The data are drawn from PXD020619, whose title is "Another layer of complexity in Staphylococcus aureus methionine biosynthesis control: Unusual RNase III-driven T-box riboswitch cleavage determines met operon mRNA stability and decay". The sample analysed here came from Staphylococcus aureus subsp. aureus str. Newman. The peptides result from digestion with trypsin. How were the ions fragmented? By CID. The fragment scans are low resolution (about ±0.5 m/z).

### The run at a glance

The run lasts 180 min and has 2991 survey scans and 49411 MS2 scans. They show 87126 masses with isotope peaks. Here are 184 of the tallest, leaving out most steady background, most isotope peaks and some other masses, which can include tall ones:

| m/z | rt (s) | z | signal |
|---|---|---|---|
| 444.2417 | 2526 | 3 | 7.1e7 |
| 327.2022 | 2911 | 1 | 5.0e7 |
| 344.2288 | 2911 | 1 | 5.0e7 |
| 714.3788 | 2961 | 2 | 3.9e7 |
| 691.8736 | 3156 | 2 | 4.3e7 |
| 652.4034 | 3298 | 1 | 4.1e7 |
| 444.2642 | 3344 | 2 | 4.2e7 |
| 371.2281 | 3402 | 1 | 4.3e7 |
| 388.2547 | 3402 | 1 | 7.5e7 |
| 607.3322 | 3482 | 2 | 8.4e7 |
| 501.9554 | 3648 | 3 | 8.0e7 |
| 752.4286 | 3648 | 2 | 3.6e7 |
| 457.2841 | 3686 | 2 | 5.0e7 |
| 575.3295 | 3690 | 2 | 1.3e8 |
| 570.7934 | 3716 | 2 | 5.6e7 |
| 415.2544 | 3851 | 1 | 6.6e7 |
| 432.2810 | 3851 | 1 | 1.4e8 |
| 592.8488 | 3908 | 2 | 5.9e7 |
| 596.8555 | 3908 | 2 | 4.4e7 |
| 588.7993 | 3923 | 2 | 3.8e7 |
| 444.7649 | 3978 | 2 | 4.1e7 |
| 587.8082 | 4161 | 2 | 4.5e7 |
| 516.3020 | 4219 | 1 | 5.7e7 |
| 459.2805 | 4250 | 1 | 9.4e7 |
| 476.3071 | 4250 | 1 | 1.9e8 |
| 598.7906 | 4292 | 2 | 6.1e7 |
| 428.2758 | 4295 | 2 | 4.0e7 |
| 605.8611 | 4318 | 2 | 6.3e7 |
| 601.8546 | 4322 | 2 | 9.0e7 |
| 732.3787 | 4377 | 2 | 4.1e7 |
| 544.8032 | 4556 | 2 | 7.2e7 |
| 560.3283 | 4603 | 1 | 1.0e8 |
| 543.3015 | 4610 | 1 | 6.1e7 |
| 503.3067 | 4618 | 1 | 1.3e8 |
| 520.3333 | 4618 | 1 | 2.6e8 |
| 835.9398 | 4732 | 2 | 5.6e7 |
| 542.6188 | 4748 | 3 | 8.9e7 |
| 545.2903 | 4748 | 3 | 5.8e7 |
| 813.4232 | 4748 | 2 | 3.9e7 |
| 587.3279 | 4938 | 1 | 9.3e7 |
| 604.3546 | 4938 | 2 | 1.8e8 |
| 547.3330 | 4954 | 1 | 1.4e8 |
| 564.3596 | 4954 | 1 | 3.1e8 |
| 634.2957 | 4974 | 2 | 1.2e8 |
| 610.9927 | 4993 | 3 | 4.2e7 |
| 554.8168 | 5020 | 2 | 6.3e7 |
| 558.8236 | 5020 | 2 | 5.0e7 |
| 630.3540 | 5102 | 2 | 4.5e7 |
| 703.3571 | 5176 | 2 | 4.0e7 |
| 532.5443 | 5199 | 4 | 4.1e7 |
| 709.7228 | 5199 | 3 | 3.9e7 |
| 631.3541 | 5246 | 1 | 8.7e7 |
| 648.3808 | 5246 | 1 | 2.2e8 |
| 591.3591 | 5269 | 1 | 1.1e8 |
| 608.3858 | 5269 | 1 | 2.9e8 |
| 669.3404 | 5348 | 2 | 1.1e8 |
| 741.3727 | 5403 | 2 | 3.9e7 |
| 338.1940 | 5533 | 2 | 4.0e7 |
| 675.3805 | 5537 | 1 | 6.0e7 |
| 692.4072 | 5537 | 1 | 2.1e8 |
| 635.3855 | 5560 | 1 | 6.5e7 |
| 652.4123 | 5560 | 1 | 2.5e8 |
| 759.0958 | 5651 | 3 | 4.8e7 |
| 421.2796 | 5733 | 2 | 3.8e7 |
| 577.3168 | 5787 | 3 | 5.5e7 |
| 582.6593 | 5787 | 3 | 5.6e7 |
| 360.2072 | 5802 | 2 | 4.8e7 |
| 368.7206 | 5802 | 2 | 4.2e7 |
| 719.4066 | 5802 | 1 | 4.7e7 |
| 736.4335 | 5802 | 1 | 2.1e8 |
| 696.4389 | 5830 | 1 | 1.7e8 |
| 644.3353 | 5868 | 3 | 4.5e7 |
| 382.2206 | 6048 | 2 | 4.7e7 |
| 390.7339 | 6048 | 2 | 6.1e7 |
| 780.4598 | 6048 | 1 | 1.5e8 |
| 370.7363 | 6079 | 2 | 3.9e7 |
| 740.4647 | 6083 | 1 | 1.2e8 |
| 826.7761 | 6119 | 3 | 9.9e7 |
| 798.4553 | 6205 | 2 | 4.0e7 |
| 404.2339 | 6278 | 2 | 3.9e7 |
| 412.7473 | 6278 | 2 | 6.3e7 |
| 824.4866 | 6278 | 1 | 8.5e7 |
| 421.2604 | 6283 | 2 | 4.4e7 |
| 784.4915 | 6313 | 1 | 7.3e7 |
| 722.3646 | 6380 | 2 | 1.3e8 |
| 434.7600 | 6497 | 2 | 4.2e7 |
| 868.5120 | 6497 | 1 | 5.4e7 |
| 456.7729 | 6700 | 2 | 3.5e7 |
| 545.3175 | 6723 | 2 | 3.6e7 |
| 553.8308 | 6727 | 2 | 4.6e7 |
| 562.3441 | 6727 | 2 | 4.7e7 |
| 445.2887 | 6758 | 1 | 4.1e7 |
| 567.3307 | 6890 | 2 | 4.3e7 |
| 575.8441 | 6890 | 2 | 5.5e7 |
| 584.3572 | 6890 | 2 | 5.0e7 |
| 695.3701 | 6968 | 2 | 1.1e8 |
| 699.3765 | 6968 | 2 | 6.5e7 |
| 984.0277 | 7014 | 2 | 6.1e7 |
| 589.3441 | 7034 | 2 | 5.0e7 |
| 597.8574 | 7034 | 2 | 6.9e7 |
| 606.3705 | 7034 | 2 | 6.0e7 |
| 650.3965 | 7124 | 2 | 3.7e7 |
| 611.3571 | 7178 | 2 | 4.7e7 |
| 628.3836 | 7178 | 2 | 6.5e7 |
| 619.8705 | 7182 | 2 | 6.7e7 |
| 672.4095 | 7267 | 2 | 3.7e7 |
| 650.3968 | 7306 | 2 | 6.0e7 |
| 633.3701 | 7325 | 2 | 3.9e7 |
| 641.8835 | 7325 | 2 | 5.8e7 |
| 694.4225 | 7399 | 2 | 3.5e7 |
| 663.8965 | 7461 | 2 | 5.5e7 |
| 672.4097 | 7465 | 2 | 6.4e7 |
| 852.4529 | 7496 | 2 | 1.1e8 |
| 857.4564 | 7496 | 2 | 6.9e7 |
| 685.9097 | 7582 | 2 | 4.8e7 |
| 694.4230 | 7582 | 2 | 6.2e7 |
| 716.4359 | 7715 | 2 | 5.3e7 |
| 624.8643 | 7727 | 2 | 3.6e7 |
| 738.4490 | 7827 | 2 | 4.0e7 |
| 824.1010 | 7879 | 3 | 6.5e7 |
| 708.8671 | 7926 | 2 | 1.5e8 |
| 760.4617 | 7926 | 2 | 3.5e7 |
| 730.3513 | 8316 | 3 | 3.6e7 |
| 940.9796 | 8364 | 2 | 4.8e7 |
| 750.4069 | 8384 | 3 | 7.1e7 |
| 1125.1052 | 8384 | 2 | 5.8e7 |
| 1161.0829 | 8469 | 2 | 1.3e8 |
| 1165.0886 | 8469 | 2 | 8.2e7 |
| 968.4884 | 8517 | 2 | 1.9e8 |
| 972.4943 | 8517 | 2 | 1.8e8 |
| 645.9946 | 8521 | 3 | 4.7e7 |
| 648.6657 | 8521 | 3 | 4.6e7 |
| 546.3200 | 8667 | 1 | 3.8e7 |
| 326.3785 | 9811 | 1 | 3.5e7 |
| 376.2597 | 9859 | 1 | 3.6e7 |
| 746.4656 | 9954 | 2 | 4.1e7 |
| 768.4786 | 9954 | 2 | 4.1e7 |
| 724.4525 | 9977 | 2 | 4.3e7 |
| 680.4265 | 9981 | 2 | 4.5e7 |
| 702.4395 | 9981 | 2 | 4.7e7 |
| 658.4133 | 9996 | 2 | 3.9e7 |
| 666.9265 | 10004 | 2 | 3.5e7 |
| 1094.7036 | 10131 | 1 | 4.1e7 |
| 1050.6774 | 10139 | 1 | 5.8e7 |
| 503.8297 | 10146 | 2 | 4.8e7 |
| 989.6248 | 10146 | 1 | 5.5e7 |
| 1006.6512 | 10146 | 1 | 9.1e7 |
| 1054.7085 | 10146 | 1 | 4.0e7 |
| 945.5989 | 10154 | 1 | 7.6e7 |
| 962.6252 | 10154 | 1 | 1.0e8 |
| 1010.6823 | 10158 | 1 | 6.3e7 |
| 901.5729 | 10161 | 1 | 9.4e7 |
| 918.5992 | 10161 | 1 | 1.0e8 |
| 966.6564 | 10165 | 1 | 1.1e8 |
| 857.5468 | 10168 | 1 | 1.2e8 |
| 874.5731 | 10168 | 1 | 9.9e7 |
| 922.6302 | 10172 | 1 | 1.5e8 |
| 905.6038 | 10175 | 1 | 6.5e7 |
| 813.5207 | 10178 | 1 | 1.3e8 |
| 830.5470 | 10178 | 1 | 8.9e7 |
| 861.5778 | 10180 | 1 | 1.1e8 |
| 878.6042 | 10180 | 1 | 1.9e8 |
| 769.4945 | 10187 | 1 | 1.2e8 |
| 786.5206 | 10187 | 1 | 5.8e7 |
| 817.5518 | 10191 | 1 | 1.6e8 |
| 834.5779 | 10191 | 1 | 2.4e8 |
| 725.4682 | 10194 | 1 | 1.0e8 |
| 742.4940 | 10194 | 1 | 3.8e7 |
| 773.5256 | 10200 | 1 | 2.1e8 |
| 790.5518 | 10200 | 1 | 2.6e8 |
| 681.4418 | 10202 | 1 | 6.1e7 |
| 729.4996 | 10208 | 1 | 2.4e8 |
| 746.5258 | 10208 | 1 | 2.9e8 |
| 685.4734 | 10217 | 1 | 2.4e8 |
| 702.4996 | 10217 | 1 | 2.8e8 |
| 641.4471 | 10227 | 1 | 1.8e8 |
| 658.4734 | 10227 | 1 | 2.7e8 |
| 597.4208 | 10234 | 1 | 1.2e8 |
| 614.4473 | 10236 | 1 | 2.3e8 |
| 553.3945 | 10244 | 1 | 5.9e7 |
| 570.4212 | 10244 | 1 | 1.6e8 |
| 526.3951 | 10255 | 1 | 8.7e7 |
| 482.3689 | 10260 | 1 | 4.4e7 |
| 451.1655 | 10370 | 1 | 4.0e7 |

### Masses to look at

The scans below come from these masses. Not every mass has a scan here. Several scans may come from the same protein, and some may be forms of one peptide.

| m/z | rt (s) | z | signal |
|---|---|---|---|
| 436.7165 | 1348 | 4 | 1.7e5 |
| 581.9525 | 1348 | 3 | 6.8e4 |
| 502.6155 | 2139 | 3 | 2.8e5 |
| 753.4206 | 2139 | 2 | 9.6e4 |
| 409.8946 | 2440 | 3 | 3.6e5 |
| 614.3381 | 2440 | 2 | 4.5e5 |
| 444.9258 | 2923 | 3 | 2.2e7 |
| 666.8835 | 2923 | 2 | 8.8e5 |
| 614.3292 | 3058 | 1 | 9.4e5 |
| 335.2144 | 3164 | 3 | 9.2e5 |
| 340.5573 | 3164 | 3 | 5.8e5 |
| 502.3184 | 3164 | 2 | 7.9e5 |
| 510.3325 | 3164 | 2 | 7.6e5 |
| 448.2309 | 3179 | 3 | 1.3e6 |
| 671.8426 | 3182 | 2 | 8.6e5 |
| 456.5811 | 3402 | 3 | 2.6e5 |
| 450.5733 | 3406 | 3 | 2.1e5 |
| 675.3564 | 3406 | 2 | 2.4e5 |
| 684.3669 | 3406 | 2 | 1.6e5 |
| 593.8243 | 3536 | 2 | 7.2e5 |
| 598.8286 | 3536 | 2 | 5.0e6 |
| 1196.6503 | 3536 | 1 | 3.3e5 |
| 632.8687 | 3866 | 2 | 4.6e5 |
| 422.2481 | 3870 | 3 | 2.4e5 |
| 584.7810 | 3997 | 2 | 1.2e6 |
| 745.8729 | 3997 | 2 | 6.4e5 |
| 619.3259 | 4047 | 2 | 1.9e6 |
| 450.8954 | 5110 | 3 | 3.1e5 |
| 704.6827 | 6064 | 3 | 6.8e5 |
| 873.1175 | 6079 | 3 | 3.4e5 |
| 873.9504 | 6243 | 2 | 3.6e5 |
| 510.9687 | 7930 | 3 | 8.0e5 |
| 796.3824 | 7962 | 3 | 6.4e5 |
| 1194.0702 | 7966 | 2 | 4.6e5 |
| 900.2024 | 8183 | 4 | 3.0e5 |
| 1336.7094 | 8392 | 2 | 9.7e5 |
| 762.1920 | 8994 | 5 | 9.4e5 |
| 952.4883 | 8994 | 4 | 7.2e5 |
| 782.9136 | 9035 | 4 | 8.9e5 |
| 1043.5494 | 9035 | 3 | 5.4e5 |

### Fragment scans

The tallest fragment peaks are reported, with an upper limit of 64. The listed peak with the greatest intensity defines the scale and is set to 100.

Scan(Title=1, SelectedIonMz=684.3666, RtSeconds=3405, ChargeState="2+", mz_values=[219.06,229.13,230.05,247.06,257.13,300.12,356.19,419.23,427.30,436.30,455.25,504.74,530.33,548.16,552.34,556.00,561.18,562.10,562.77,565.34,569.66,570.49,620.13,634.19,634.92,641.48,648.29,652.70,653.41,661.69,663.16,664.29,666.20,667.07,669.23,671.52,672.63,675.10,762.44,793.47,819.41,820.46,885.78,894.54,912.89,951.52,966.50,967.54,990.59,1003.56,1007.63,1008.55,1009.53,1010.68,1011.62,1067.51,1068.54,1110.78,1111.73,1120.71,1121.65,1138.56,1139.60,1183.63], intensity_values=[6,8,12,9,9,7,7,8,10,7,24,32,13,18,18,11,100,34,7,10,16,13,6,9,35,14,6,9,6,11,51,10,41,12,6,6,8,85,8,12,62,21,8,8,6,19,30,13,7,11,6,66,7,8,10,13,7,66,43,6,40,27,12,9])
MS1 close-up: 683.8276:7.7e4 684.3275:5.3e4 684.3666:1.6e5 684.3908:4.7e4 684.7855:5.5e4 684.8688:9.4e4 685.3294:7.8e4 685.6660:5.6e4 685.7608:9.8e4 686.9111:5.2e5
Matched peaks: {"a2": 219.06, "b2-H2O": 229.13, "b2": 247.06, "y2": 300.12, "y3-NH3": 419.23, "y3": 436.30, "y9(2+)": 504.74, "y10(2+)": 561.18, "y4": 565.34, "y11(2+)": 634.92, "prec-H2O(2+)": 675.10, "y6": 793.47, "y7": 894.54, "y8": 951.52, "y9-H2O": 990.59, "y9": 1008.55, "y9 iso1": 1009.53, "y10": 1121.65, "b11": 1183.63}
Sequences that fit:
1. VFIGGTDIEK(+8)DR(+10) - 99%
From: DEAD-box ATP-dependent RNA helicase CshB (cshB, A0A0H3KGR0)

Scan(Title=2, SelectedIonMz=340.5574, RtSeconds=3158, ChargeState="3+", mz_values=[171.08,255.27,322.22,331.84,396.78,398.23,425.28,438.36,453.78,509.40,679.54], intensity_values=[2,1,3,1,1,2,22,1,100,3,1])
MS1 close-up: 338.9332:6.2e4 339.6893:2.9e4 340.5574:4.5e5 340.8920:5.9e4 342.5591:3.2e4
Matched peaks: {"b2": 171.08, "b5": 398.23, "y8(2+)": 425.28, "y3": 438.36, "y9(2+)": 453.78, "y4": 509.40, "y6": 679.54}
Sequences that fit:
1. IGGIGLAFK(+8)K(+8) - 99%
From: Type II NADH:quinone oxidoreductase (SAV0941, Q99VE0)

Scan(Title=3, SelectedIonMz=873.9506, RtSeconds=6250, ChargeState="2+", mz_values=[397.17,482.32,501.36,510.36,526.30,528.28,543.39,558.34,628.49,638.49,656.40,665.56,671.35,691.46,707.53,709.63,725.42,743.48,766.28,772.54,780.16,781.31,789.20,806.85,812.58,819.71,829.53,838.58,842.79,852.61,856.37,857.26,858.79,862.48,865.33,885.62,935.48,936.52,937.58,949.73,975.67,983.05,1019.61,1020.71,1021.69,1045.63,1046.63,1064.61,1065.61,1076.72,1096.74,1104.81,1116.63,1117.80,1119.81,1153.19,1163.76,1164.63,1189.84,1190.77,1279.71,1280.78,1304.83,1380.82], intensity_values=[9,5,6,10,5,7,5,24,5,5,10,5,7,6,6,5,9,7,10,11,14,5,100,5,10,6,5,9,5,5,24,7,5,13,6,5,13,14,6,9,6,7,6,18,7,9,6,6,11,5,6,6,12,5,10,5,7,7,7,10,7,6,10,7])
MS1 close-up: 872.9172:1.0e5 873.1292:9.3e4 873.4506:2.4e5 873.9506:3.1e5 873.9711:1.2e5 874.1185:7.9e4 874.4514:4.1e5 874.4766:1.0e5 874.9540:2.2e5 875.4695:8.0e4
Matched peaks: {"y4": 501.36, "y5": 558.34, "y6": 671.35, "y7": 772.54, "y14-H2O(2+)": 780.16, "y14(2+)": 789.20, "b8": 862.48, "y8": 885.62, "b9": 975.67, "y9": 1045.63, "y9 iso1": 1046.63, "b10": 1076.72, "y10": 1116.63, "y10 iso1": 1117.80, "b11": 1189.84, "y11": 1279.71, "y11 iso1": 1280.78, "y12": 1380.82}
Sequences that fit:
1. GIPVTYAC(cam)LTLGQMGR(+10) - 99%
From: Uncharacterized protein (NWMN_0530, A0A0H3KEM8)

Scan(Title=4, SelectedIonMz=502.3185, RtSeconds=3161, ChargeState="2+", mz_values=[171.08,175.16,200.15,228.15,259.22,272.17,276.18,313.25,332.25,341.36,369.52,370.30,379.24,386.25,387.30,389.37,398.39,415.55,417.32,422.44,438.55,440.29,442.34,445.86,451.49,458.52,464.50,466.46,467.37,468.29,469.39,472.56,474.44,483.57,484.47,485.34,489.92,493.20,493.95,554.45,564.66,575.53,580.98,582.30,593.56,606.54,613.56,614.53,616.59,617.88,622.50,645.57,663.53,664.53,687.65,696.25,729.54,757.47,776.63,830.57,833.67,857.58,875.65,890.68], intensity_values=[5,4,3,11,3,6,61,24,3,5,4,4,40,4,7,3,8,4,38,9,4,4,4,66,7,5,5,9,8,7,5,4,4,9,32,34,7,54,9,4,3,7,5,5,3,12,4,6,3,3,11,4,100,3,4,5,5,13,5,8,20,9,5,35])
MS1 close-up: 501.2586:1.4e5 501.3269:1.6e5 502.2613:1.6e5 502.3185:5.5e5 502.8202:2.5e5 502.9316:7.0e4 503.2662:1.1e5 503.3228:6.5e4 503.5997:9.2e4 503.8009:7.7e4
Against scan 2, this peptide measures about 16.03 Da lighter. The peaks in common include that scan's b5. Moved by the same mass, divided by the ion's charge: scan 2's y3 to 422.44, y6 to 663.53, y8(2+) to 417.32, y9(2+) to 445.86.
Matched peaks: {"b3": 228.15, "a4": 313.25, "b4": 341.36, "b5": 398.39, "y8(2+)": 417.32, "y3": 422.44, "y9(2+)": 445.86, "prec-H2O(2+)": 493.20, "a7": 554.45, "y5": 606.54, "y6-H2O": 645.57, "y6": 663.53, "y6 iso1": 664.53, "b8": 729.54, "y7": 776.63, "y8": 833.67, "b9": 857.58, "y9": 890.68}
Sequences that fit:
1. IGGIGLAFKK - 99%
From: Type II NADH:quinone oxidoreductase (SAV0941, Q99VE0)

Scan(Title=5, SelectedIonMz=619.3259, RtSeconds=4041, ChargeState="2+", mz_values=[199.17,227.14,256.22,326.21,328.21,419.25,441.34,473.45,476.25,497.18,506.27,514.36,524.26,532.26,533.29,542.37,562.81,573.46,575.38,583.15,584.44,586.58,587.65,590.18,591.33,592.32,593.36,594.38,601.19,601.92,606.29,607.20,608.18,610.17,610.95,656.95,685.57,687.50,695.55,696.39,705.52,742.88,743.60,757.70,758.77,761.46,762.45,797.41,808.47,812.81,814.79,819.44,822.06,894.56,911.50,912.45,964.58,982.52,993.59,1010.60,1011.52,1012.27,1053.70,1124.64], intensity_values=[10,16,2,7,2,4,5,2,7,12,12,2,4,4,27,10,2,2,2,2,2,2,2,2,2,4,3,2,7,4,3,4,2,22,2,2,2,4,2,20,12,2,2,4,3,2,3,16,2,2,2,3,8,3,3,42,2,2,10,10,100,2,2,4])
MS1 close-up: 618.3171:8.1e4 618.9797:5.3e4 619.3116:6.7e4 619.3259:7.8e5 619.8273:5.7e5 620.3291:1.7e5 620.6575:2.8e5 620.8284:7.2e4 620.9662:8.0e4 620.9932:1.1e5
Matched peaks: {"a2": 199.17, "b2": 227.14, "y2": 256.22, "b3": 326.21, "y3": 419.25, "b4": 441.34, "y4": 476.25, "y9-H2O(2+)": 497.18, "y9(2+)": 506.27, "a5": 514.36, "b5-H2O": 524.26, "y5": 533.29, "b5": 542.37, "y10(2+)": 562.81, "prec-H2O(2+)": 610.17, "b6-H2O": 687.50, "y6": 696.39, "b6": 705.52, "b7": 762.45, "y7": 797.41, "b8": 819.44, "y8": 912.45, "b9-H2O": 964.58, "b9": 982.52, "y9-H2O": 993.59, "y9": 1011.52, "b10": 1053.70, "y10": 1124.64}
Sequences that fit:
1. IIVDTYGGYAR(+10) - 99%
From: S-adenosylmethionine synthase (metK, A6QHX0)

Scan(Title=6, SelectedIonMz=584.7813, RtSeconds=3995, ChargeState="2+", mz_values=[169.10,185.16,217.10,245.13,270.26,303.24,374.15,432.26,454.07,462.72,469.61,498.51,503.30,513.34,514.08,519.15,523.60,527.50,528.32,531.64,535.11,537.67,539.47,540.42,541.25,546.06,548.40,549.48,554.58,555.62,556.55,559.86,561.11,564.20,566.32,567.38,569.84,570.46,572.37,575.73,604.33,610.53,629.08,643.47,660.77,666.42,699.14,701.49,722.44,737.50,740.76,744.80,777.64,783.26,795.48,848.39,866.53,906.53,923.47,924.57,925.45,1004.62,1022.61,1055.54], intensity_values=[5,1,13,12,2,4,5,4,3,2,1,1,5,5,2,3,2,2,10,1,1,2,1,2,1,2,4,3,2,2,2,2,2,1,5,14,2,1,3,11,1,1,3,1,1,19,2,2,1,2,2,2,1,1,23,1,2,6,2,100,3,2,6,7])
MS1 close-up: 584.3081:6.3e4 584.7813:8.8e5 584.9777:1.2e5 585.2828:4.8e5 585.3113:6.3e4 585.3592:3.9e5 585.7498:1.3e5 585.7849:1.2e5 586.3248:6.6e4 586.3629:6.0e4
Matched peaks: {"a2": 217.10, "b2": 245.13, "y3": 303.24, "b3": 374.15, "y4": 432.26, "y8(2+)": 462.72, "b4": 503.30, "y9(2+)": 528.32, "b5-H2O": 572.37, "prec-H2O(2+)": 575.73, "y6": 666.42, "y7": 795.48, "y8-H2O": 906.53, "y8": 924.57, "y8 iso1": 925.45, "b9-H2O": 1004.62, "b9": 1022.61, "y9": 1055.54}
Sequences that fit:
1. LMEESFEGVK - 99%
From: Type II NADH:quinone oxidoreductase (SAV0941, Q99VE0)

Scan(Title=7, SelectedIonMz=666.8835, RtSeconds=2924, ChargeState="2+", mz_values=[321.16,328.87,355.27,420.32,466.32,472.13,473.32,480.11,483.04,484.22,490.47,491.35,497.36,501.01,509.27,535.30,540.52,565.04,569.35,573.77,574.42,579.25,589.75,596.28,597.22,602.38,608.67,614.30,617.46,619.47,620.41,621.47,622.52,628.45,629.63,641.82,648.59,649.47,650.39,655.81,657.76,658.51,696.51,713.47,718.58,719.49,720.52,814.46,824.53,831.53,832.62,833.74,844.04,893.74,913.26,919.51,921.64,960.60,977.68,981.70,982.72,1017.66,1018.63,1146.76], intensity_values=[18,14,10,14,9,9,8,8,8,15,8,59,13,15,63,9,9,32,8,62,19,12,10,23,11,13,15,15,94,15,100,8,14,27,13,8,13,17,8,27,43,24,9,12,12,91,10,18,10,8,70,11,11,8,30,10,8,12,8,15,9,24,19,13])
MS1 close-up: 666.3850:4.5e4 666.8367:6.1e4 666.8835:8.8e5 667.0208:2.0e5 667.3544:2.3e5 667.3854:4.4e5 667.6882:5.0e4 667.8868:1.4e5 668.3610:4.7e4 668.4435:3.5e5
Matched peaks: {"y2": 321.16, "b4-H2O": 355.27, "y3": 420.32, "b5-NH3": 484.22, "y4": 491.35, "y9(2+)": 509.27, "y10-H2O(2+)": 565.04, "y10(2+)": 573.77, "b6-H2O": 596.28, "b6-H2O iso1": 597.22, "y5-H2O": 602.38, "b6": 614.30, "y11(2+)": 617.46, "y5": 620.41, "y5 iso1": 621.47, "prec-H2O(2+)": 657.76, "b7": 713.47, "y6": 719.49, "y6 iso1": 720.52, "a8 or y7-H2O": 814.46, "y7": 832.62, "y7 iso1": 833.74, "y8": 960.60, "y9": 1017.66, "y9 iso1": 1018.63, "y10": 1146.76}
Sequences that fit:
1. VSEGQLVEAVR(+10)K(+8) - 99%
From: S-adenosylmethionine synthase (metK, A6QHX0)

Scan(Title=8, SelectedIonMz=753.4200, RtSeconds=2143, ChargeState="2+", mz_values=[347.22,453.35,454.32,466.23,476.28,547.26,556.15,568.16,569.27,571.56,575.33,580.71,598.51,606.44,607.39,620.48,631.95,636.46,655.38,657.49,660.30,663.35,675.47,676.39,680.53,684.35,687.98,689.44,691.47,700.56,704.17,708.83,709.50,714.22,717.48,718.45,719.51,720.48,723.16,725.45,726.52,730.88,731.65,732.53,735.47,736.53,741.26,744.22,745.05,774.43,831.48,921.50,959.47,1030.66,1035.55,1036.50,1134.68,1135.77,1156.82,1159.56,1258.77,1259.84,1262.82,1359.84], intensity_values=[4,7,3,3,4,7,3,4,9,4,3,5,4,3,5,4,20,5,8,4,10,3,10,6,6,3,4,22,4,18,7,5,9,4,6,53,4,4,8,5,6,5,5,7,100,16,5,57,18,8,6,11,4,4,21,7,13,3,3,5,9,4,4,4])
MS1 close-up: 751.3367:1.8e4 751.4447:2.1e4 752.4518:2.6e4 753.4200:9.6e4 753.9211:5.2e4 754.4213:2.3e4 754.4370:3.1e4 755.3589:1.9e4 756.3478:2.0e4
Matched peaks: {"y3": 347.22, "b4-H2O": 453.35, "y4": 476.28, "y5": 547.26, "y11(2+)": 631.95, "y6": 675.47, "y12(2+)": 689.44, "b6": 732.53, "prec-H2O(2+)": 744.22, "y7": 774.43, "b7": 831.48, "y8": 921.50, "b8": 959.47, "b9": 1030.66, "y9": 1035.55, "y9 iso1": 1036.50, "y10": 1134.68, "y10 iso1": 1135.77, "b10": 1159.56, "b11": 1258.77, "b11 iso1": 1259.84, "y11": 1262.82}
Sequences that fit:
1. KDKVNFVQAEVTK - 99%
From: Type II NADH:quinone oxidoreductase (SAV0941, Q99VE0)

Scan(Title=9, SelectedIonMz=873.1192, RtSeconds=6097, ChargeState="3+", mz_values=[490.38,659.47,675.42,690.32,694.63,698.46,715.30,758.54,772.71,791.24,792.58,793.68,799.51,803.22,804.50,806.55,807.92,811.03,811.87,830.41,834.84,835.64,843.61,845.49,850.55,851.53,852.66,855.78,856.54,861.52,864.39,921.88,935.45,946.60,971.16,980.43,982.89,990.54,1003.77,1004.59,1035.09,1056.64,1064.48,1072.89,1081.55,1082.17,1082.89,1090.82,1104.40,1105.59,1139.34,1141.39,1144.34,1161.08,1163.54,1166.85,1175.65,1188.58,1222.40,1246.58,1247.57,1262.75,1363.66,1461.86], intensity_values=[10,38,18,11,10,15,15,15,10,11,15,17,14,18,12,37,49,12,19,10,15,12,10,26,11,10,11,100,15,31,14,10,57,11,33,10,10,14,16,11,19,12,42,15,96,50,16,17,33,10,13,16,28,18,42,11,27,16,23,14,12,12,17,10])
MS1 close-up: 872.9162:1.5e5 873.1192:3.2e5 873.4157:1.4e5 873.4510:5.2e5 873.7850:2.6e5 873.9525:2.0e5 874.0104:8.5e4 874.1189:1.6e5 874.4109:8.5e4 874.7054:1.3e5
Matched peaks: {"y6": 659.47, "y14(2+) or b13(2+)": 715.30, "y7": 758.54, "b14(2+)": 772.71, "b8": 803.22, "b15(2+)": 807.92, "y16(2+)": 843.61, "y8": 845.49, "y9": 946.60, "b19-H2O(2+)": 971.16, "b19(2+)": 980.43, "y11-H2O": 1056.64, "b22(2+)": 1144.34, "b23-H2O(2+)": 1163.54, "y12 or b11": 1188.58, "b24(2+)": 1222.40}
Sequences that fit:
1. GFVVEVDGEKQQLNAGTSVWAAGVR - 99%
From: Type II NADH:quinone oxidoreductase (SAV0941, Q99VE0)

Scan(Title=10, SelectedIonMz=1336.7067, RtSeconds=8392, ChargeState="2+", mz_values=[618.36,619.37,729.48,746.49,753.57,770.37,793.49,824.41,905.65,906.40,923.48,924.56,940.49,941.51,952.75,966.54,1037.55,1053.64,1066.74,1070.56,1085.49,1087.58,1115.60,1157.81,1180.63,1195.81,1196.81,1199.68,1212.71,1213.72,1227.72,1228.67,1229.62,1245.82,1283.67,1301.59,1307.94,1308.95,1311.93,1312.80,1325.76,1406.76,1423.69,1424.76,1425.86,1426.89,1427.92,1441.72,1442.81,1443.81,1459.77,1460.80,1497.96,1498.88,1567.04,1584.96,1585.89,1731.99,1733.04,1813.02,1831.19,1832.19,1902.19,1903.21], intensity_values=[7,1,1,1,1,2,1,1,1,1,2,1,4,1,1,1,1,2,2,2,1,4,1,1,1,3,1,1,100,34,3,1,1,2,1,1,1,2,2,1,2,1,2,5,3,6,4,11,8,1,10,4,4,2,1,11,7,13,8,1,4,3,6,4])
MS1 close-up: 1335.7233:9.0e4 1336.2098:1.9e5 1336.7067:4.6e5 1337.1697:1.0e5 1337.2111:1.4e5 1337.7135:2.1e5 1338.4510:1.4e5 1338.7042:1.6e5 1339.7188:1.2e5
Matched peaks: {"y5": 618.36, "y5 iso1": 619.37, "y6": 746.49, "b7": 770.37, "b9-NH3": 923.48, "b9-NH3 iso1": 924.56, "b9": 940.49, "b9 iso1": 941.51, "b10-NH3": 1070.56, "b10": 1087.58, "y10-NH3": 1195.81, "y10-NH3 iso1": 1196.81, "y10": 1212.71, "y10 iso1": 1213.72, "b12-H2O": 1227.72, "y11": 1325.76, "y12": 1426.89, "y12 iso1": 1427.92, "b14-H2O": 1441.72, "b14": 1459.77, "b14 iso1": 1460.80, "y13": 1497.96, "y13 iso1": 1498.88, "y14": 1584.96, "y14 iso1": 1585.89, "y15": 1731.99, "y15 iso1": 1733.04, "y16": 1831.19, "y16 iso1": 1832.19, "y17": 1902.19, "y17 iso1": 1903.21}
Sequences that fit:
1. LEDNANIAVFSATIPQQLQPFLNK picked at isotope +1 - 90%
From: DEAD-box ATP-dependent RNA helicase CshB (cshB, A0A0H3KGR0)

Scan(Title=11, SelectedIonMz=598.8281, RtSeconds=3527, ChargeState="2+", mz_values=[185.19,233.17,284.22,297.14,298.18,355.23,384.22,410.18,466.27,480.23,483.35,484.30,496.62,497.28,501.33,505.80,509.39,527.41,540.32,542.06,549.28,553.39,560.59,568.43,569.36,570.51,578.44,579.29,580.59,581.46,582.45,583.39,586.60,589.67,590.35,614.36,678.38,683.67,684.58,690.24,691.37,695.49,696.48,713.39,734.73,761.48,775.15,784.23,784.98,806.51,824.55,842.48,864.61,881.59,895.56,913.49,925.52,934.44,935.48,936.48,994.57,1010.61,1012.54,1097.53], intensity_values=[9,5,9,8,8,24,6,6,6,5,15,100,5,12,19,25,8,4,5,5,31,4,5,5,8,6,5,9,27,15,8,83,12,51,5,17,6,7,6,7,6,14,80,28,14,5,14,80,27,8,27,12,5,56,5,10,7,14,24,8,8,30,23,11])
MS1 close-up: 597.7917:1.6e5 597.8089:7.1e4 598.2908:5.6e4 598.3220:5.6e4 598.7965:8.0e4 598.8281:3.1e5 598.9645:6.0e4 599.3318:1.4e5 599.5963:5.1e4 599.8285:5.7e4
Against scan 7, this peptide measures about 136.11 Da lighter. Shared peaks include that scan's b6 and b7. Moved by the same mass: scan 7's y2 to 185.19 (y1 here), y3 to 284.22 (y2 here), y5 to 484.30 (y4 here), y6 to 583.39 (y5 here), y7 to 696.48 (y6 here).
Matched peaks: {"y1": 185.19, "y2": 284.22, "b3-H2O": 298.18, "y3 or b4-H2O": 355.23, "y4-H2O": 466.27, "b5-H2O": 483.35, "y4": 484.30, "b5": 501.33, "y9(2+)": 505.80, "y10(2+)": 549.28, "y5": 583.39, "prec-H2O(2+)": 589.67, "b6": 614.36, "y6-H2O": 678.38, "b7-H2O": 695.49, "y6": 696.48, "b7": 713.39, "y7-H2O": 806.51, "y7": 824.55, "b8": 842.48, "y8-NH3": 864.61, "y8": 881.59, "b9-H2O": 895.56, "b9": 913.49, "b10-H2O": 994.57, "y9": 1010.61, "b10": 1012.54, "y10": 1097.53}
Sequences that fit:
1. VSEGQLVEAVR(+10) - 99%
From: S-adenosylmethionine synthase (metK, A6QHX0)

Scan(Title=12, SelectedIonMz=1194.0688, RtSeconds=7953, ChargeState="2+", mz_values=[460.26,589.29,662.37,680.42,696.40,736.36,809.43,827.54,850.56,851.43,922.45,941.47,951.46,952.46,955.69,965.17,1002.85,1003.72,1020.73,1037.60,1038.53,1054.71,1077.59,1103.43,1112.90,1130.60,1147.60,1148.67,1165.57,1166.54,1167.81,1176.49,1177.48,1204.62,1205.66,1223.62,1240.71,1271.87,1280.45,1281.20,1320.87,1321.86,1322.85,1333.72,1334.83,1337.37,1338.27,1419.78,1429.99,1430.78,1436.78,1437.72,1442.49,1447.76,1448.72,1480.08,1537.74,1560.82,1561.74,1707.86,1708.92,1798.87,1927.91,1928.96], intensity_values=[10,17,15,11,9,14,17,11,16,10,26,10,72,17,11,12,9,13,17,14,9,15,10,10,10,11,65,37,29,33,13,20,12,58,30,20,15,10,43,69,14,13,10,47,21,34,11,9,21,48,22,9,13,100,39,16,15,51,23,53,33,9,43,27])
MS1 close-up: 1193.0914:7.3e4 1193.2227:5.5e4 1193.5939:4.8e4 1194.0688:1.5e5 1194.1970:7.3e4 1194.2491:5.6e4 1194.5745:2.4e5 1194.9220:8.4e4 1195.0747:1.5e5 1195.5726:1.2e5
Matched peaks: {"b5 or y4": 460.26, "y5": 589.29, "b7-H2O": 662.37, "b7": 680.42, "y6": 736.36, "b8-H2O": 809.43, "b8": 827.54, "y7": 850.56, "y7 iso1": 851.43, "b9-H2O": 922.45, "y8": 951.46, "y8 iso1": 952.46, "b10-NH3": 1037.60, "b10-NH3 iso1": 1038.53, "y19-H2O(2+)": 1077.59, "y10": 1147.60, "y10 iso1": 1148.67, "b11-H2O": 1165.57, "b11-NH3": 1166.54, "y11": 1204.62, "y11 iso1": 1205.66, "b12-NH3": 1223.62, "b12": 1240.71, "y12": 1333.72, "y12 iso1": 1334.83, "b14-NH3": 1419.78, "b14": 1436.78, "b14 iso1": 1437.72, "y13": 1447.76, "y13 iso1": 1448.72, "b15": 1537.74, "y14": 1560.82, "y14 iso1": 1561.74, "y15": 1707.86, "y15 iso1": 1708.92, "b17": 1798.87, "y17": 1927.91, "y17 iso1": 1928.96}
Sequences that fit:
1. AGSMIGYFLNEGPVTNFEQANK - 99%
From: Glutamate-1-semialdehyde 2,1-aminomutase 1 (hemL1, A6QHK1)

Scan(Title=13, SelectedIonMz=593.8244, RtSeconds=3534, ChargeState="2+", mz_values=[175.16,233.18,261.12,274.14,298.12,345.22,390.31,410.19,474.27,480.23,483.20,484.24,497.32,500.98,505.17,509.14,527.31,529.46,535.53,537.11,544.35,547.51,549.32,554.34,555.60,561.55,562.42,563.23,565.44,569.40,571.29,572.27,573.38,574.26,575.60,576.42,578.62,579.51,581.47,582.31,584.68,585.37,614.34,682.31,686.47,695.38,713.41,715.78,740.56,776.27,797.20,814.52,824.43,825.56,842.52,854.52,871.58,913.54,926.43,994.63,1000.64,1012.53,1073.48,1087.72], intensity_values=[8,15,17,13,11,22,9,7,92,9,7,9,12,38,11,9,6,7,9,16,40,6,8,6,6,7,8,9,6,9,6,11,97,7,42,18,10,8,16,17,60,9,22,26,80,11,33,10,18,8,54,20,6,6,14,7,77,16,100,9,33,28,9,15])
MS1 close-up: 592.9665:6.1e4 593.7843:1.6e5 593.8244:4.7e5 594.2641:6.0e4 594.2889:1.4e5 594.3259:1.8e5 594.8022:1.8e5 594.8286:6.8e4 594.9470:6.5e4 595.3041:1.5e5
Compared with scan 11, the neutral mass is about 10.01 Da lighter. The peaks in common include that scan's b6, b7, b8, b9 and b10. Moved by the same mass: scan 11's y1 to 175.16, y2 to 274.14, y4 to 474.27, y5 to 573.38, y6 to 686.47.
Matched peaks: {"y1": 175.16, "y2": 274.14, "b3-H2O": 298.12, "y3": 345.22, "y4": 474.27, "b5-H2O": 483.20, "b5-NH3": 484.24, "y9(2+)": 500.98, "y10(2+)": 544.35, "y5": 573.38, "y5 iso1": 574.26, "prec-H2O(2+)": 584.68, "b6": 614.34, "y6": 686.47, "b7-H2O": 695.38, "b7": 713.41, "y7": 814.52, "b8-H2O": 824.43, "b8-NH3": 825.56, "b8": 842.52, "y8-NH3": 854.52, "y8": 871.58, "b9": 913.54, "b10-H2O": 994.63, "y9": 1000.64, "b10": 1012.53, "y10": 1087.72}
Sequences that fit:
1. VSEGQLVEAVR - 99%
From: S-adenosylmethionine synthase (metK, A6QHX0)

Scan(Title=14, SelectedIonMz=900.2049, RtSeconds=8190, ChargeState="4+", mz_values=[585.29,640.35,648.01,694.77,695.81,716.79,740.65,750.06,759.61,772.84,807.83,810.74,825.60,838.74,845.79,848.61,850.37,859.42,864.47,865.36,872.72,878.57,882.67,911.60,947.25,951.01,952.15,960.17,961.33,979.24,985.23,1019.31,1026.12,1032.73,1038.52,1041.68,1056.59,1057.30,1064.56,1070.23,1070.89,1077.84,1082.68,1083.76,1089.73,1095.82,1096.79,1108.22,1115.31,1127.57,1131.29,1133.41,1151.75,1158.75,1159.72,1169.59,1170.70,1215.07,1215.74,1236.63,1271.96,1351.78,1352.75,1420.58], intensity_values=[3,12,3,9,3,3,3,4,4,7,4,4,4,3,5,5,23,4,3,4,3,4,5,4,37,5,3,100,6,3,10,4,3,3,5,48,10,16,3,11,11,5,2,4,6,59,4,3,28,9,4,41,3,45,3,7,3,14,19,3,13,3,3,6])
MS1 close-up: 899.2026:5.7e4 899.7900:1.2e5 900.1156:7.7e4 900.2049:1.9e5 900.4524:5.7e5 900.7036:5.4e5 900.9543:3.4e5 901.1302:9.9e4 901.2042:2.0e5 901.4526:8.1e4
Matched peaks: {"y18(3+)": 640.35, "y19(3+)": 694.77, "y17(2+)": 911.60, "y26(3+)": 947.25, "y18(2+)": 960.17, "y27(3+)": 985.23, "b10-H2O": 1038.52, "y19(2+)": 1041.68, "b10": 1056.59, "y29(3+)": 1057.30, "y10-H2O": 1064.56, "y10": 1082.68, "y30(3+)": 1095.82, "y20(2+)": 1115.31, "y31-H2O(3+) or y31-NH3(3+)": 1127.57, "y31(3+)": 1133.41, "y21(2+)": 1158.75, "b11": 1169.59, "b11 iso1": 1170.70, "y22(2+)": 1215.07, "y23(2+)": 1271.96, "b13-H2O": 1351.78}
Sequences that fit:
1. SLIDDTNPSLIISFYPGYAVHPDHEATADAVIR - 99%
From: Uncharacterized protein (NWMN_0530, A0A0H3KEM8)

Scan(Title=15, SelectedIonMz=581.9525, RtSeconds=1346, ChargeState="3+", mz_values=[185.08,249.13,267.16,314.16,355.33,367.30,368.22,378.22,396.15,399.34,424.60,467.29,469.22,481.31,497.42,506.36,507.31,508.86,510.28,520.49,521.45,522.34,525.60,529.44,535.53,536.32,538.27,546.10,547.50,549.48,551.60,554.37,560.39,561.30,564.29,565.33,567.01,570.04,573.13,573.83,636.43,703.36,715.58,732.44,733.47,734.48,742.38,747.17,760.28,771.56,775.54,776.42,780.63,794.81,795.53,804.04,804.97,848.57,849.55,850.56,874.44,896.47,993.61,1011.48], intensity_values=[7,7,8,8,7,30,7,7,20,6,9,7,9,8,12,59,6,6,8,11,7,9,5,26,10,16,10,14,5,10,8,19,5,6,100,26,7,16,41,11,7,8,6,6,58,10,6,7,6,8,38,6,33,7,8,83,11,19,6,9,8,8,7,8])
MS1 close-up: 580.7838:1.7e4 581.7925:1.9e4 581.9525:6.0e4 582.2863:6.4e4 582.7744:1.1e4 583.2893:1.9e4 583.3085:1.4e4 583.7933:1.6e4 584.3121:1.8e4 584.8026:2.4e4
Matched peaks: {"y1": 185.08, "y6(2+)": 367.30, "y3": 399.34, "b5": 469.22, "b10-H2O(2+)": 497.42, "b10(2+)": 506.36, "y4": 535.53, "b11-H2O(2+)": 546.10, "y5": 636.43, "b7": 703.36, "y6-H2O": 715.58, "y6": 733.47, "y6 iso1": 734.48, "b8-H2O": 742.38, "y13(2+)": 747.17, "b8": 760.28, "y14(2+)": 775.54, "b15(2+)": 780.63, "y15(2+)": 804.04, "y7": 848.57, "y7 iso1": 849.55, "b9": 896.47, "b10": 1011.48}
Sequences that fit:
1. HGGGC(cam)FSGK(+8)DPTK(+8)VDR(+10) - 99%
From: S-adenosylmethionine synthase (metK, A6QHX0)

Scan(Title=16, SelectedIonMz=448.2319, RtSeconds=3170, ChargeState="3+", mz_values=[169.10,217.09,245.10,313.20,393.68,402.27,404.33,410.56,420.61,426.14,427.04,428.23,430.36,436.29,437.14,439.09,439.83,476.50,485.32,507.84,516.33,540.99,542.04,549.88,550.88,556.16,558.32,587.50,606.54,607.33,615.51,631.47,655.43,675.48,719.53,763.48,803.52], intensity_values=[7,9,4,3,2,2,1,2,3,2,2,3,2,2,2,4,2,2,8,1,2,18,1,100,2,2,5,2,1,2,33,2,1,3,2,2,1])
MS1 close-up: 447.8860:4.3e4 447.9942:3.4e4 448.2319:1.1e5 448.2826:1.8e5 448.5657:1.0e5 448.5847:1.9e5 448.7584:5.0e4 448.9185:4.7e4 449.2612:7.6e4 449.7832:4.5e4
Relative to scan 6, this peptide measures about 174.13 Da heavier. Recurring here: that scan's b2. Moved by the same mass, divided by the ion's charge: scan 6's y8(2+) to 549.88 (y9(2+) here), y9(2+) to 615.51 (y10(2+) here).
Matched peaks: {"a2": 217.09, "b2": 245.10, "y7(2+)": 420.61, "y8(2+)": 485.32, "y9-H2O(2+)": 540.99, "y9(2+)": 549.88, "y10(2+)": 615.51}
Sequences that fit:
1. LMEESFEGVK(+8)R(+10) - 95%
From: Type II NADH:quinone oxidoreductase (SAV0941, Q99VE0)

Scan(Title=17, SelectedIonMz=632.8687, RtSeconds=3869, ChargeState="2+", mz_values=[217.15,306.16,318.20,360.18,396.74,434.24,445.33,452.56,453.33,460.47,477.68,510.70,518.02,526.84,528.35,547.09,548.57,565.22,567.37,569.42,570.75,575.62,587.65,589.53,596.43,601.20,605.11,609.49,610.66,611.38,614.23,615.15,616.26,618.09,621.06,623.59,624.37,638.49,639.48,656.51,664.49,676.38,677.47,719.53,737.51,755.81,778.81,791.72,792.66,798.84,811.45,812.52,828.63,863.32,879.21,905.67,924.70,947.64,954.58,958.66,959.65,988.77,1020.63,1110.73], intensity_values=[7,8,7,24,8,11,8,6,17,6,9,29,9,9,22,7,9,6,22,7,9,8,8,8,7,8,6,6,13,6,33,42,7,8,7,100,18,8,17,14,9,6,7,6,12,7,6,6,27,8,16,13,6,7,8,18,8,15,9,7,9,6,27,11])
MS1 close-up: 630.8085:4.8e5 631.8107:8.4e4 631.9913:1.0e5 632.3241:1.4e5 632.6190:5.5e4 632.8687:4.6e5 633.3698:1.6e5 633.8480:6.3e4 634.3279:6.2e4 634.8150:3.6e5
Matched peaks: {"a2": 217.15, "y2": 318.20, "b3": 360.18, "y6(2+)": 396.74, "a4": 445.33, "y7(2+)": 453.33, "y4": 528.35, "y9(2+)": 567.37, "b5": 609.49, "prec-H2O(2+)": 623.59, "y5-H2O": 638.49, "y5-NH3": 639.48, "y5": 656.51, "b6-H2O": 719.53, "b6": 737.51, "y6": 792.66, "y7": 905.67, "b8": 947.64, "y8": 1020.63, "b9": 1110.73}
Sequences that fit:
1. MLDLK(+8)QPIYK(+8) - 99%
From: S-adenosylmethionine synthase (metK, A6QHX0)

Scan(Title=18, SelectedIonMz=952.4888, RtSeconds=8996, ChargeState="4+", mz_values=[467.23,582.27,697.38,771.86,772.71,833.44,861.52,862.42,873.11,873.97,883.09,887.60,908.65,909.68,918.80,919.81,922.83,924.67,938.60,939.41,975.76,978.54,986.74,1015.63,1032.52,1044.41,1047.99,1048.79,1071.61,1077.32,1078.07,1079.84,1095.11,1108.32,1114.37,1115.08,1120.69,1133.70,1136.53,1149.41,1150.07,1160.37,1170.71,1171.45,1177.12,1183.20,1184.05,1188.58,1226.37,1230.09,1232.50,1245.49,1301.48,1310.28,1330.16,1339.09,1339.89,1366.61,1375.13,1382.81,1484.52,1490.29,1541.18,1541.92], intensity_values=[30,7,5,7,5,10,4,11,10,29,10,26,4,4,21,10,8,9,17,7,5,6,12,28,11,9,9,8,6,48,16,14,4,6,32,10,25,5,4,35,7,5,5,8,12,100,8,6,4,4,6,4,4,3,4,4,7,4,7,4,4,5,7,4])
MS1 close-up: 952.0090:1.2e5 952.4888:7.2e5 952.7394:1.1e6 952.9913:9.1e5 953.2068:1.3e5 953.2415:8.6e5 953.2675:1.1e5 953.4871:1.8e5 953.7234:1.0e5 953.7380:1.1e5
Matched peaks: {"y4": 467.23, "y5": 582.27, "y6": 697.38, "y7": 833.44, "y16(2+)": 873.11, "y24(3+)": 873.97, "b17(2+)": 918.80, "y17(2+)": 922.83, "y26(3+)": 938.60, "y18(2+)": 986.74, "y28(3+)": 1015.63, "y19(2+)": 1044.41, "y30(3+)": 1077.32, "y20(2+)": 1079.84, "b31(3+)": 1114.37, "y32(3+)": 1149.41, "y33-H2O(3+)": 1177.12, "y33(3+)": 1183.20, "b11": 1188.58, "y24(2+)": 1310.28, "b25(2+)": 1339.09}
Sequences that fit:
1. LFTSESVTEGHPDK(+8)IADQVSDAILDAILK(+8)DDPNAR(+10) - 99%
From: S-adenosylmethionine synthase (metK, A6QHX0)

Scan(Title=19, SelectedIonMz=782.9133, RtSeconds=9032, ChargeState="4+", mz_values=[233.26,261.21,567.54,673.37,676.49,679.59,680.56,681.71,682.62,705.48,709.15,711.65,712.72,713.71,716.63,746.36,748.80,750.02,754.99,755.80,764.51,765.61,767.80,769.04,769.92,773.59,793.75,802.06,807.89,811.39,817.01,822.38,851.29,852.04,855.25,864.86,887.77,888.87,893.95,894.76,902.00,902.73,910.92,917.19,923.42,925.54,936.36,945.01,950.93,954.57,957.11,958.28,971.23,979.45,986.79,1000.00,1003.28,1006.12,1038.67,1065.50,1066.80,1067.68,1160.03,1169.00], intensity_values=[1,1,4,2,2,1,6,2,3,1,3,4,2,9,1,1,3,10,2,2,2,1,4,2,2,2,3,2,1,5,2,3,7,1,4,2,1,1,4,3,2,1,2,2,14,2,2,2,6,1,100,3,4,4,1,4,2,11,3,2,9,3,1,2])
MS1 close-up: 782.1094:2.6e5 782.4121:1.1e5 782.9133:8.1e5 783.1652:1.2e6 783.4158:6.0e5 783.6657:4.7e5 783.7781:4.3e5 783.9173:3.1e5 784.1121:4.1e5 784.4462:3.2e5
Relative to scan 18, the neutral mass is about 678.30 Da lighter. Shifted by that mass, divided by the ion's charge: scan 18's y24(2+) to 971.23 (y18(2+) here), y32(3+) to 923.42 (y26(3+) here), y33(3+) to 957.11 (y27(3+) here).
Matched peaks: {"y5": 567.54, "y6": 680.56, "y6 iso1": 681.71, "y7": 793.75, "y8": 864.86, "y26(3+)": 923.42, "y27(3+)": 957.11, "y18(2+)": 971.23, "y28(3+)": 1006.12, "y10": 1066.80, "y10 iso1": 1067.68, "b22(2+)": 1169.00}
Sequences that fit:
1. LFTSESVTEGHPDK(+8)IADQVSDAILDAILK(+8) - 99%
From: S-adenosylmethionine synthase (metK, A6QHX0)

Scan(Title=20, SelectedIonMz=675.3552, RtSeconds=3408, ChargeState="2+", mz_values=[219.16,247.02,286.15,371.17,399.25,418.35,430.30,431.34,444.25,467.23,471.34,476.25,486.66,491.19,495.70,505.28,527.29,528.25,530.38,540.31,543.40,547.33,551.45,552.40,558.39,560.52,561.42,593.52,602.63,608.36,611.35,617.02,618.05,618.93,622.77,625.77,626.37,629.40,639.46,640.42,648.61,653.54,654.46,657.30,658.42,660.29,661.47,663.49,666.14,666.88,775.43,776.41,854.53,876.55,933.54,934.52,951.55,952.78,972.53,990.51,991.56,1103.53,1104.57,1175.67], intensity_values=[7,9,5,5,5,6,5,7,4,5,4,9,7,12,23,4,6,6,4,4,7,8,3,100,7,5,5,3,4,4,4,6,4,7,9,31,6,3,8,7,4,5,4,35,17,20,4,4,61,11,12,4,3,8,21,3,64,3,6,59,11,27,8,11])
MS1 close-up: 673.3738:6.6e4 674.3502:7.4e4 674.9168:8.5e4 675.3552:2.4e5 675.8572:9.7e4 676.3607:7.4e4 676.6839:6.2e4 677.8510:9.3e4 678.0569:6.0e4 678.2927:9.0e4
Compared with scan 1, this peptide measures about 18.02 Da lighter. Shared peaks include that scan's b2. Moved by the same mass: scan 1's y3 to 418.35, y4 to 547.33, y6 to 775.43, y7 to 876.55, y8 to 933.54.
Matched peaks: {"a2": 219.16, "b2": 247.02, "b4-H2O": 399.25, "y3": 418.35, "y9(2+)": 495.70, "y4-NH3": 530.38, "y4": 547.33, "y10(2+)": 552.40, "y11(2+)": 625.77, "y5": 660.29, "y5 iso1": 661.47, "prec-H2O(2+)": 666.14, "y6": 775.43, "y6 iso1": 776.41, "y7": 876.55, "y8": 933.54, "y8 iso1": 934.52, "y9-H2O": 972.53, "y9": 990.51, "y9 iso1": 991.56, "y10": 1103.53, "y10 iso1": 1104.57, "b11": 1175.67}
Sequences that fit:
1. VFIGGTDIEKDR - 99%
From: DEAD-box ATP-dependent RNA helicase CshB (cshB, A0A0H3KGR0)

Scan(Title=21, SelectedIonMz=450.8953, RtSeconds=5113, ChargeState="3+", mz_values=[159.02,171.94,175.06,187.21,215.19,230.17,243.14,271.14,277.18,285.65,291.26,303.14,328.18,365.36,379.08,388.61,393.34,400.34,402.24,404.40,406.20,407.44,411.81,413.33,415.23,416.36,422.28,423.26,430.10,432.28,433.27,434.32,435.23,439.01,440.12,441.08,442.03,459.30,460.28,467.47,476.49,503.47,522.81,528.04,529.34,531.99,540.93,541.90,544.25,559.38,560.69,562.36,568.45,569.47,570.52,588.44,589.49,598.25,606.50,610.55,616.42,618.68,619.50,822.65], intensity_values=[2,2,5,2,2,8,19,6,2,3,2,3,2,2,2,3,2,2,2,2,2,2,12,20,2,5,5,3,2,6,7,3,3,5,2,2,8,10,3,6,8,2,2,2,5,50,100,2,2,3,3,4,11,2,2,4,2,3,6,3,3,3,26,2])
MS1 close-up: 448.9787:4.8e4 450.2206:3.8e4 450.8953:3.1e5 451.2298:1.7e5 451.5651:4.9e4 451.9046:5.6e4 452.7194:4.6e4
Matched peaks: {"y1": 175.06, "a2": 243.14, "b2": 271.14, "y2": 303.14, "b3": 400.34, "y3": 402.24, "y7(2+)": 411.81, "y4": 459.30, "y4 iso1": 460.28, "y8(2+)": 476.49, "b4": 529.34, "y9-H2O(2+)": 531.99, "y9(2+)": 540.93, "y5": 588.44, "y10(2+)": 606.50, "b5": 616.42}
Sequences that fit:
1. (+26)-LMEESFEGVKR - 85%
2. something unlisted - 15%
From: Type II NADH:quinone oxidoreductase (SAV0941, Q99VE0)

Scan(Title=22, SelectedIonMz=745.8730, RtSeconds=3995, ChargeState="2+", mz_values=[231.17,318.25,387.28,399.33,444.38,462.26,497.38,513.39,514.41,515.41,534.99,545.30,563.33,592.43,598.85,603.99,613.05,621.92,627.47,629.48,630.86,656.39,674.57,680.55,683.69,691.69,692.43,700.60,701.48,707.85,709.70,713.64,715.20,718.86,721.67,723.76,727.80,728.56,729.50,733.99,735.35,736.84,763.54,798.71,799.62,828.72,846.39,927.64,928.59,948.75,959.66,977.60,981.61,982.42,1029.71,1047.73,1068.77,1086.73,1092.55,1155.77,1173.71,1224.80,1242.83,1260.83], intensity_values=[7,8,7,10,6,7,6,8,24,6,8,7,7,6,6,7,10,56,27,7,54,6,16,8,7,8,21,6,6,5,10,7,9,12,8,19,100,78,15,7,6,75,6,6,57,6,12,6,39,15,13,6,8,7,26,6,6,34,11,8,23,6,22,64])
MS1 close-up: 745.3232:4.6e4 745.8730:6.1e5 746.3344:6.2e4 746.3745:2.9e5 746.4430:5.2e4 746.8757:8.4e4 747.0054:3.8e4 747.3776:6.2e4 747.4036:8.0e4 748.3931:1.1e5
Matched peaks: {"b2": 231.17, "b3": 318.25, "b4-H2O": 387.28, "y3": 399.33, "b5-H2O": 444.38, "b5": 462.26, "y4-NH3": 497.38, "y4": 514.41, "b6-H2O": 545.30, "b6": 563.33, "y12-H2O(2+)": 621.92, "y5": 627.47, "y12(2+)": 630.86, "y13(2+)": 680.55, "b7": 692.43, "y6": 728.56, "y6 iso1": 729.50, "prec-H2O(2+)": 736.84, "b8": 763.54, "y7": 799.62, "b9-H2O": 846.39, "y8": 928.59, "b10-H2O": 959.66, "b10": 977.60, "y9": 1029.71, "y10-H2O": 1068.77, "y10": 1086.73, "b11": 1092.55, "y11-H2O": 1155.77, "y11": 1173.71, "y12-H2O": 1242.83, "y12": 1260.83}
Sequences that fit:
1. MVSSGTEATLDTLR(+10) - 99%
From: Glutamate-1-semialdehyde 2,1-aminomutase 1 (hemL1, A6QHK1)

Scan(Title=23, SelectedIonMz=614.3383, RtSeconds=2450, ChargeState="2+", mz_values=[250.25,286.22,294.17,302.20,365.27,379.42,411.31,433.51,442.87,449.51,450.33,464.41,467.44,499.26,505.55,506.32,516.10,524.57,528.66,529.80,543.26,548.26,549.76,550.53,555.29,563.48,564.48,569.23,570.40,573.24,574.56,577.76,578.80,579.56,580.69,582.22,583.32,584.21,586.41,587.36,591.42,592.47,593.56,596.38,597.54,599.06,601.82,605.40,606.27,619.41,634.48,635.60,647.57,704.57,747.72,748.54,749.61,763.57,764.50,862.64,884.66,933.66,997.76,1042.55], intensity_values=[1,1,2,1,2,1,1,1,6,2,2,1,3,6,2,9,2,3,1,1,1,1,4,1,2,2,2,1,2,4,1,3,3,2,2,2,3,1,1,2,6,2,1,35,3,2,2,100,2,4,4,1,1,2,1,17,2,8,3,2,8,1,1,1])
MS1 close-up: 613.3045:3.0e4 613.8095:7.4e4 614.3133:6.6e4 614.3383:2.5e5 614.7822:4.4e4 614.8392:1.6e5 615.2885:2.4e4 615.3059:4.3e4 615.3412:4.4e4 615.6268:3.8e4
Matched peaks: {"y7(2+)": 442.87, "y4": 506.32, "b5-H2O": 591.42, "prec-H2O(2+)": 605.40, "y5": 619.41, "b6-H2O": 704.57, "y6": 748.54, "y6 iso1": 749.61, "y7": 884.66}
Sequences that fit:
1. ETIK(+8)EIGYTR(+10) - 99%
From: S-adenosylmethionine synthase (metK, A6QHX0)

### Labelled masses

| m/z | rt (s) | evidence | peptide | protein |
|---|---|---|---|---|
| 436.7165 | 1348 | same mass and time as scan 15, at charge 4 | HGGGC(cam)FSGK(+8)DPTK(+8)VDR(+10) | metK |
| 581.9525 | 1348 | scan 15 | HGGGC(cam)FSGK(+8)DPTK(+8)VDR(+10) | metK |
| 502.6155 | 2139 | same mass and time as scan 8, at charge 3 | KDKVNFVQAEVTK | SAV0941 |
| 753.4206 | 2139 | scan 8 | KDKVNFVQAEVTK | SAV0941 |
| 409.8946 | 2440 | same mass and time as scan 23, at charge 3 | ETIK(+8)EIGYTR(+10) | metK |
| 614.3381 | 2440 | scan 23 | ETIK(+8)EIGYTR(+10) | metK |
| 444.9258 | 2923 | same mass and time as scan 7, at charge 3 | VSEGQLVEAVR(+10)K(+8) | metK |
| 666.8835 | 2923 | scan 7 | VSEGQLVEAVR(+10)K(+8) | metK |
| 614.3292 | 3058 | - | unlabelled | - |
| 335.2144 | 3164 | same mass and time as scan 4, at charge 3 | IGGIGLAFKK | SAV0941 |
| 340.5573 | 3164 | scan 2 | IGGIGLAFK(+8)K(+8) | SAV0941 |
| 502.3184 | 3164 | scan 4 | IGGIGLAFKK | SAV0941 |
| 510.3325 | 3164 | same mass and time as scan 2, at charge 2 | IGGIGLAFK(+8)K(+8) | SAV0941 |
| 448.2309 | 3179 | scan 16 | LMEESFEGVK(+8)R(+10) | SAV0941 |
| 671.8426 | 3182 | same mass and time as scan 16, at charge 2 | LMEESFEGVK(+8)R(+10) | SAV0941 |
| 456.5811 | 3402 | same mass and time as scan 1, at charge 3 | VFIGGTDIEK(+8)DR(+10) | cshB |
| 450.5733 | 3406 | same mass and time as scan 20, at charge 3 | VFIGGTDIEKDR | cshB |
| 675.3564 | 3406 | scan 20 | VFIGGTDIEKDR | cshB |
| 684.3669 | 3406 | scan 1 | VFIGGTDIEK(+8)DR(+10) | cshB |
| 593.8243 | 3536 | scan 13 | VSEGQLVEAVR | metK |
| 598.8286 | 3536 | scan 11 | VSEGQLVEAVR(+10) | metK |
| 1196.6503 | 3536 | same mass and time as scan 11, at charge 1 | VSEGQLVEAVR(+10) | metK |
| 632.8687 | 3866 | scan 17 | MLDLK(+8)QPIYK(+8) | metK |
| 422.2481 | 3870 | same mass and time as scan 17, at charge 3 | MLDLK(+8)QPIYK(+8) | metK |
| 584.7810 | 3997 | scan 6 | LMEESFEGVK | SAV0941 |
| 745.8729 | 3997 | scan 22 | MVSSGTEATLDTLR(+10) | hemL1 |
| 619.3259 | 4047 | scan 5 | IIVDTYGGYAR(+10) | metK |
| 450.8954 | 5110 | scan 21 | (+26)-LMEESFEGVKR | SAV0941 |
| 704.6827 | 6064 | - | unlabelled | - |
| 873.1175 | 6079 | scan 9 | GFVVEVDGEKQQLNAGTSVWAAGVR | SAV0941 |
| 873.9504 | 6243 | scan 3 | GIPVTYAC(cam)LTLGQMGR(+10) | Uncharacterized protein (A0A0H3KEM8) |
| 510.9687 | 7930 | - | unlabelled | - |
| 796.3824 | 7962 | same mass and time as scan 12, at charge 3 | AGSMIGYFLNEGPVTNFEQANK | hemL1 |
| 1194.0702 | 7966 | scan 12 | AGSMIGYFLNEGPVTNFEQANK | hemL1 |
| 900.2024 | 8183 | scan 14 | SLIDDTNPSLIISFYPGYAVHPDHEATADAVIR | Uncharacterized protein (A0A0H3KEM8) |
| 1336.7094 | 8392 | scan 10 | LEDNANIAVFSATIPQQLQPFLNK picked at isotope +1 | cshB |
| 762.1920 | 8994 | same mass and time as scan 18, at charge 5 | LFTSESVTEGHPDK(+8)IADQVSDAILDAILK(+8)DDPNAR(+10) | metK |
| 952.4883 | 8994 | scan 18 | LFTSESVTEGHPDK(+8)IADQVSDAILDAILK(+8)DDPNAR(+10) | metK |
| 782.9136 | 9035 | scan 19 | LFTSESVTEGHPDK(+8)IADQVSDAILDAILK(+8) | metK |
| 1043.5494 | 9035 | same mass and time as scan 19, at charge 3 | LFTSESVTEGHPDK(+8)IADQVSDAILDAILK(+8) | metK |

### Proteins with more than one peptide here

- Scans 1, 10 and 20: 2 peptides of DEAD-box ATP-dependent RNA helicase CshB (cshB, A0A0H3KGR0). These scans cover residues 106-117 and 175-198 of its 448 residues.
- Scans 2, 4, 6, 8, 9, 16 and 21: 5 peptides of Type II NADH:quinone oxidoreductase (SAV0941, Q99VE0). These scans cover residues 73-85, 242-266, 270-280 and 390-399 of its 402 residues.
- Scans 3 and 14: 2 peptides of Uncharacterized protein (NWMN_0530, A0A0H3KEM8). These scans cover residues 32-47 and 104-136 of its 221 residues.
- Scans 5, 7, 11, 13, 15, 17, 18, 19 and 23: 8 peptides of S-adenosylmethionine synthase (metK, A6QHX0). These scans cover residues 7-41, 73-82, 260-286, 334-345 and 357-366 of its 397 residues.
- Scans 12 and 22: 2 peptides of Glutamate-1-semialdehyde 2,1-aminomutase 1 (hemL1, A6QHK1). These scans cover residues 113-126 and 352-373 of its 428 residues.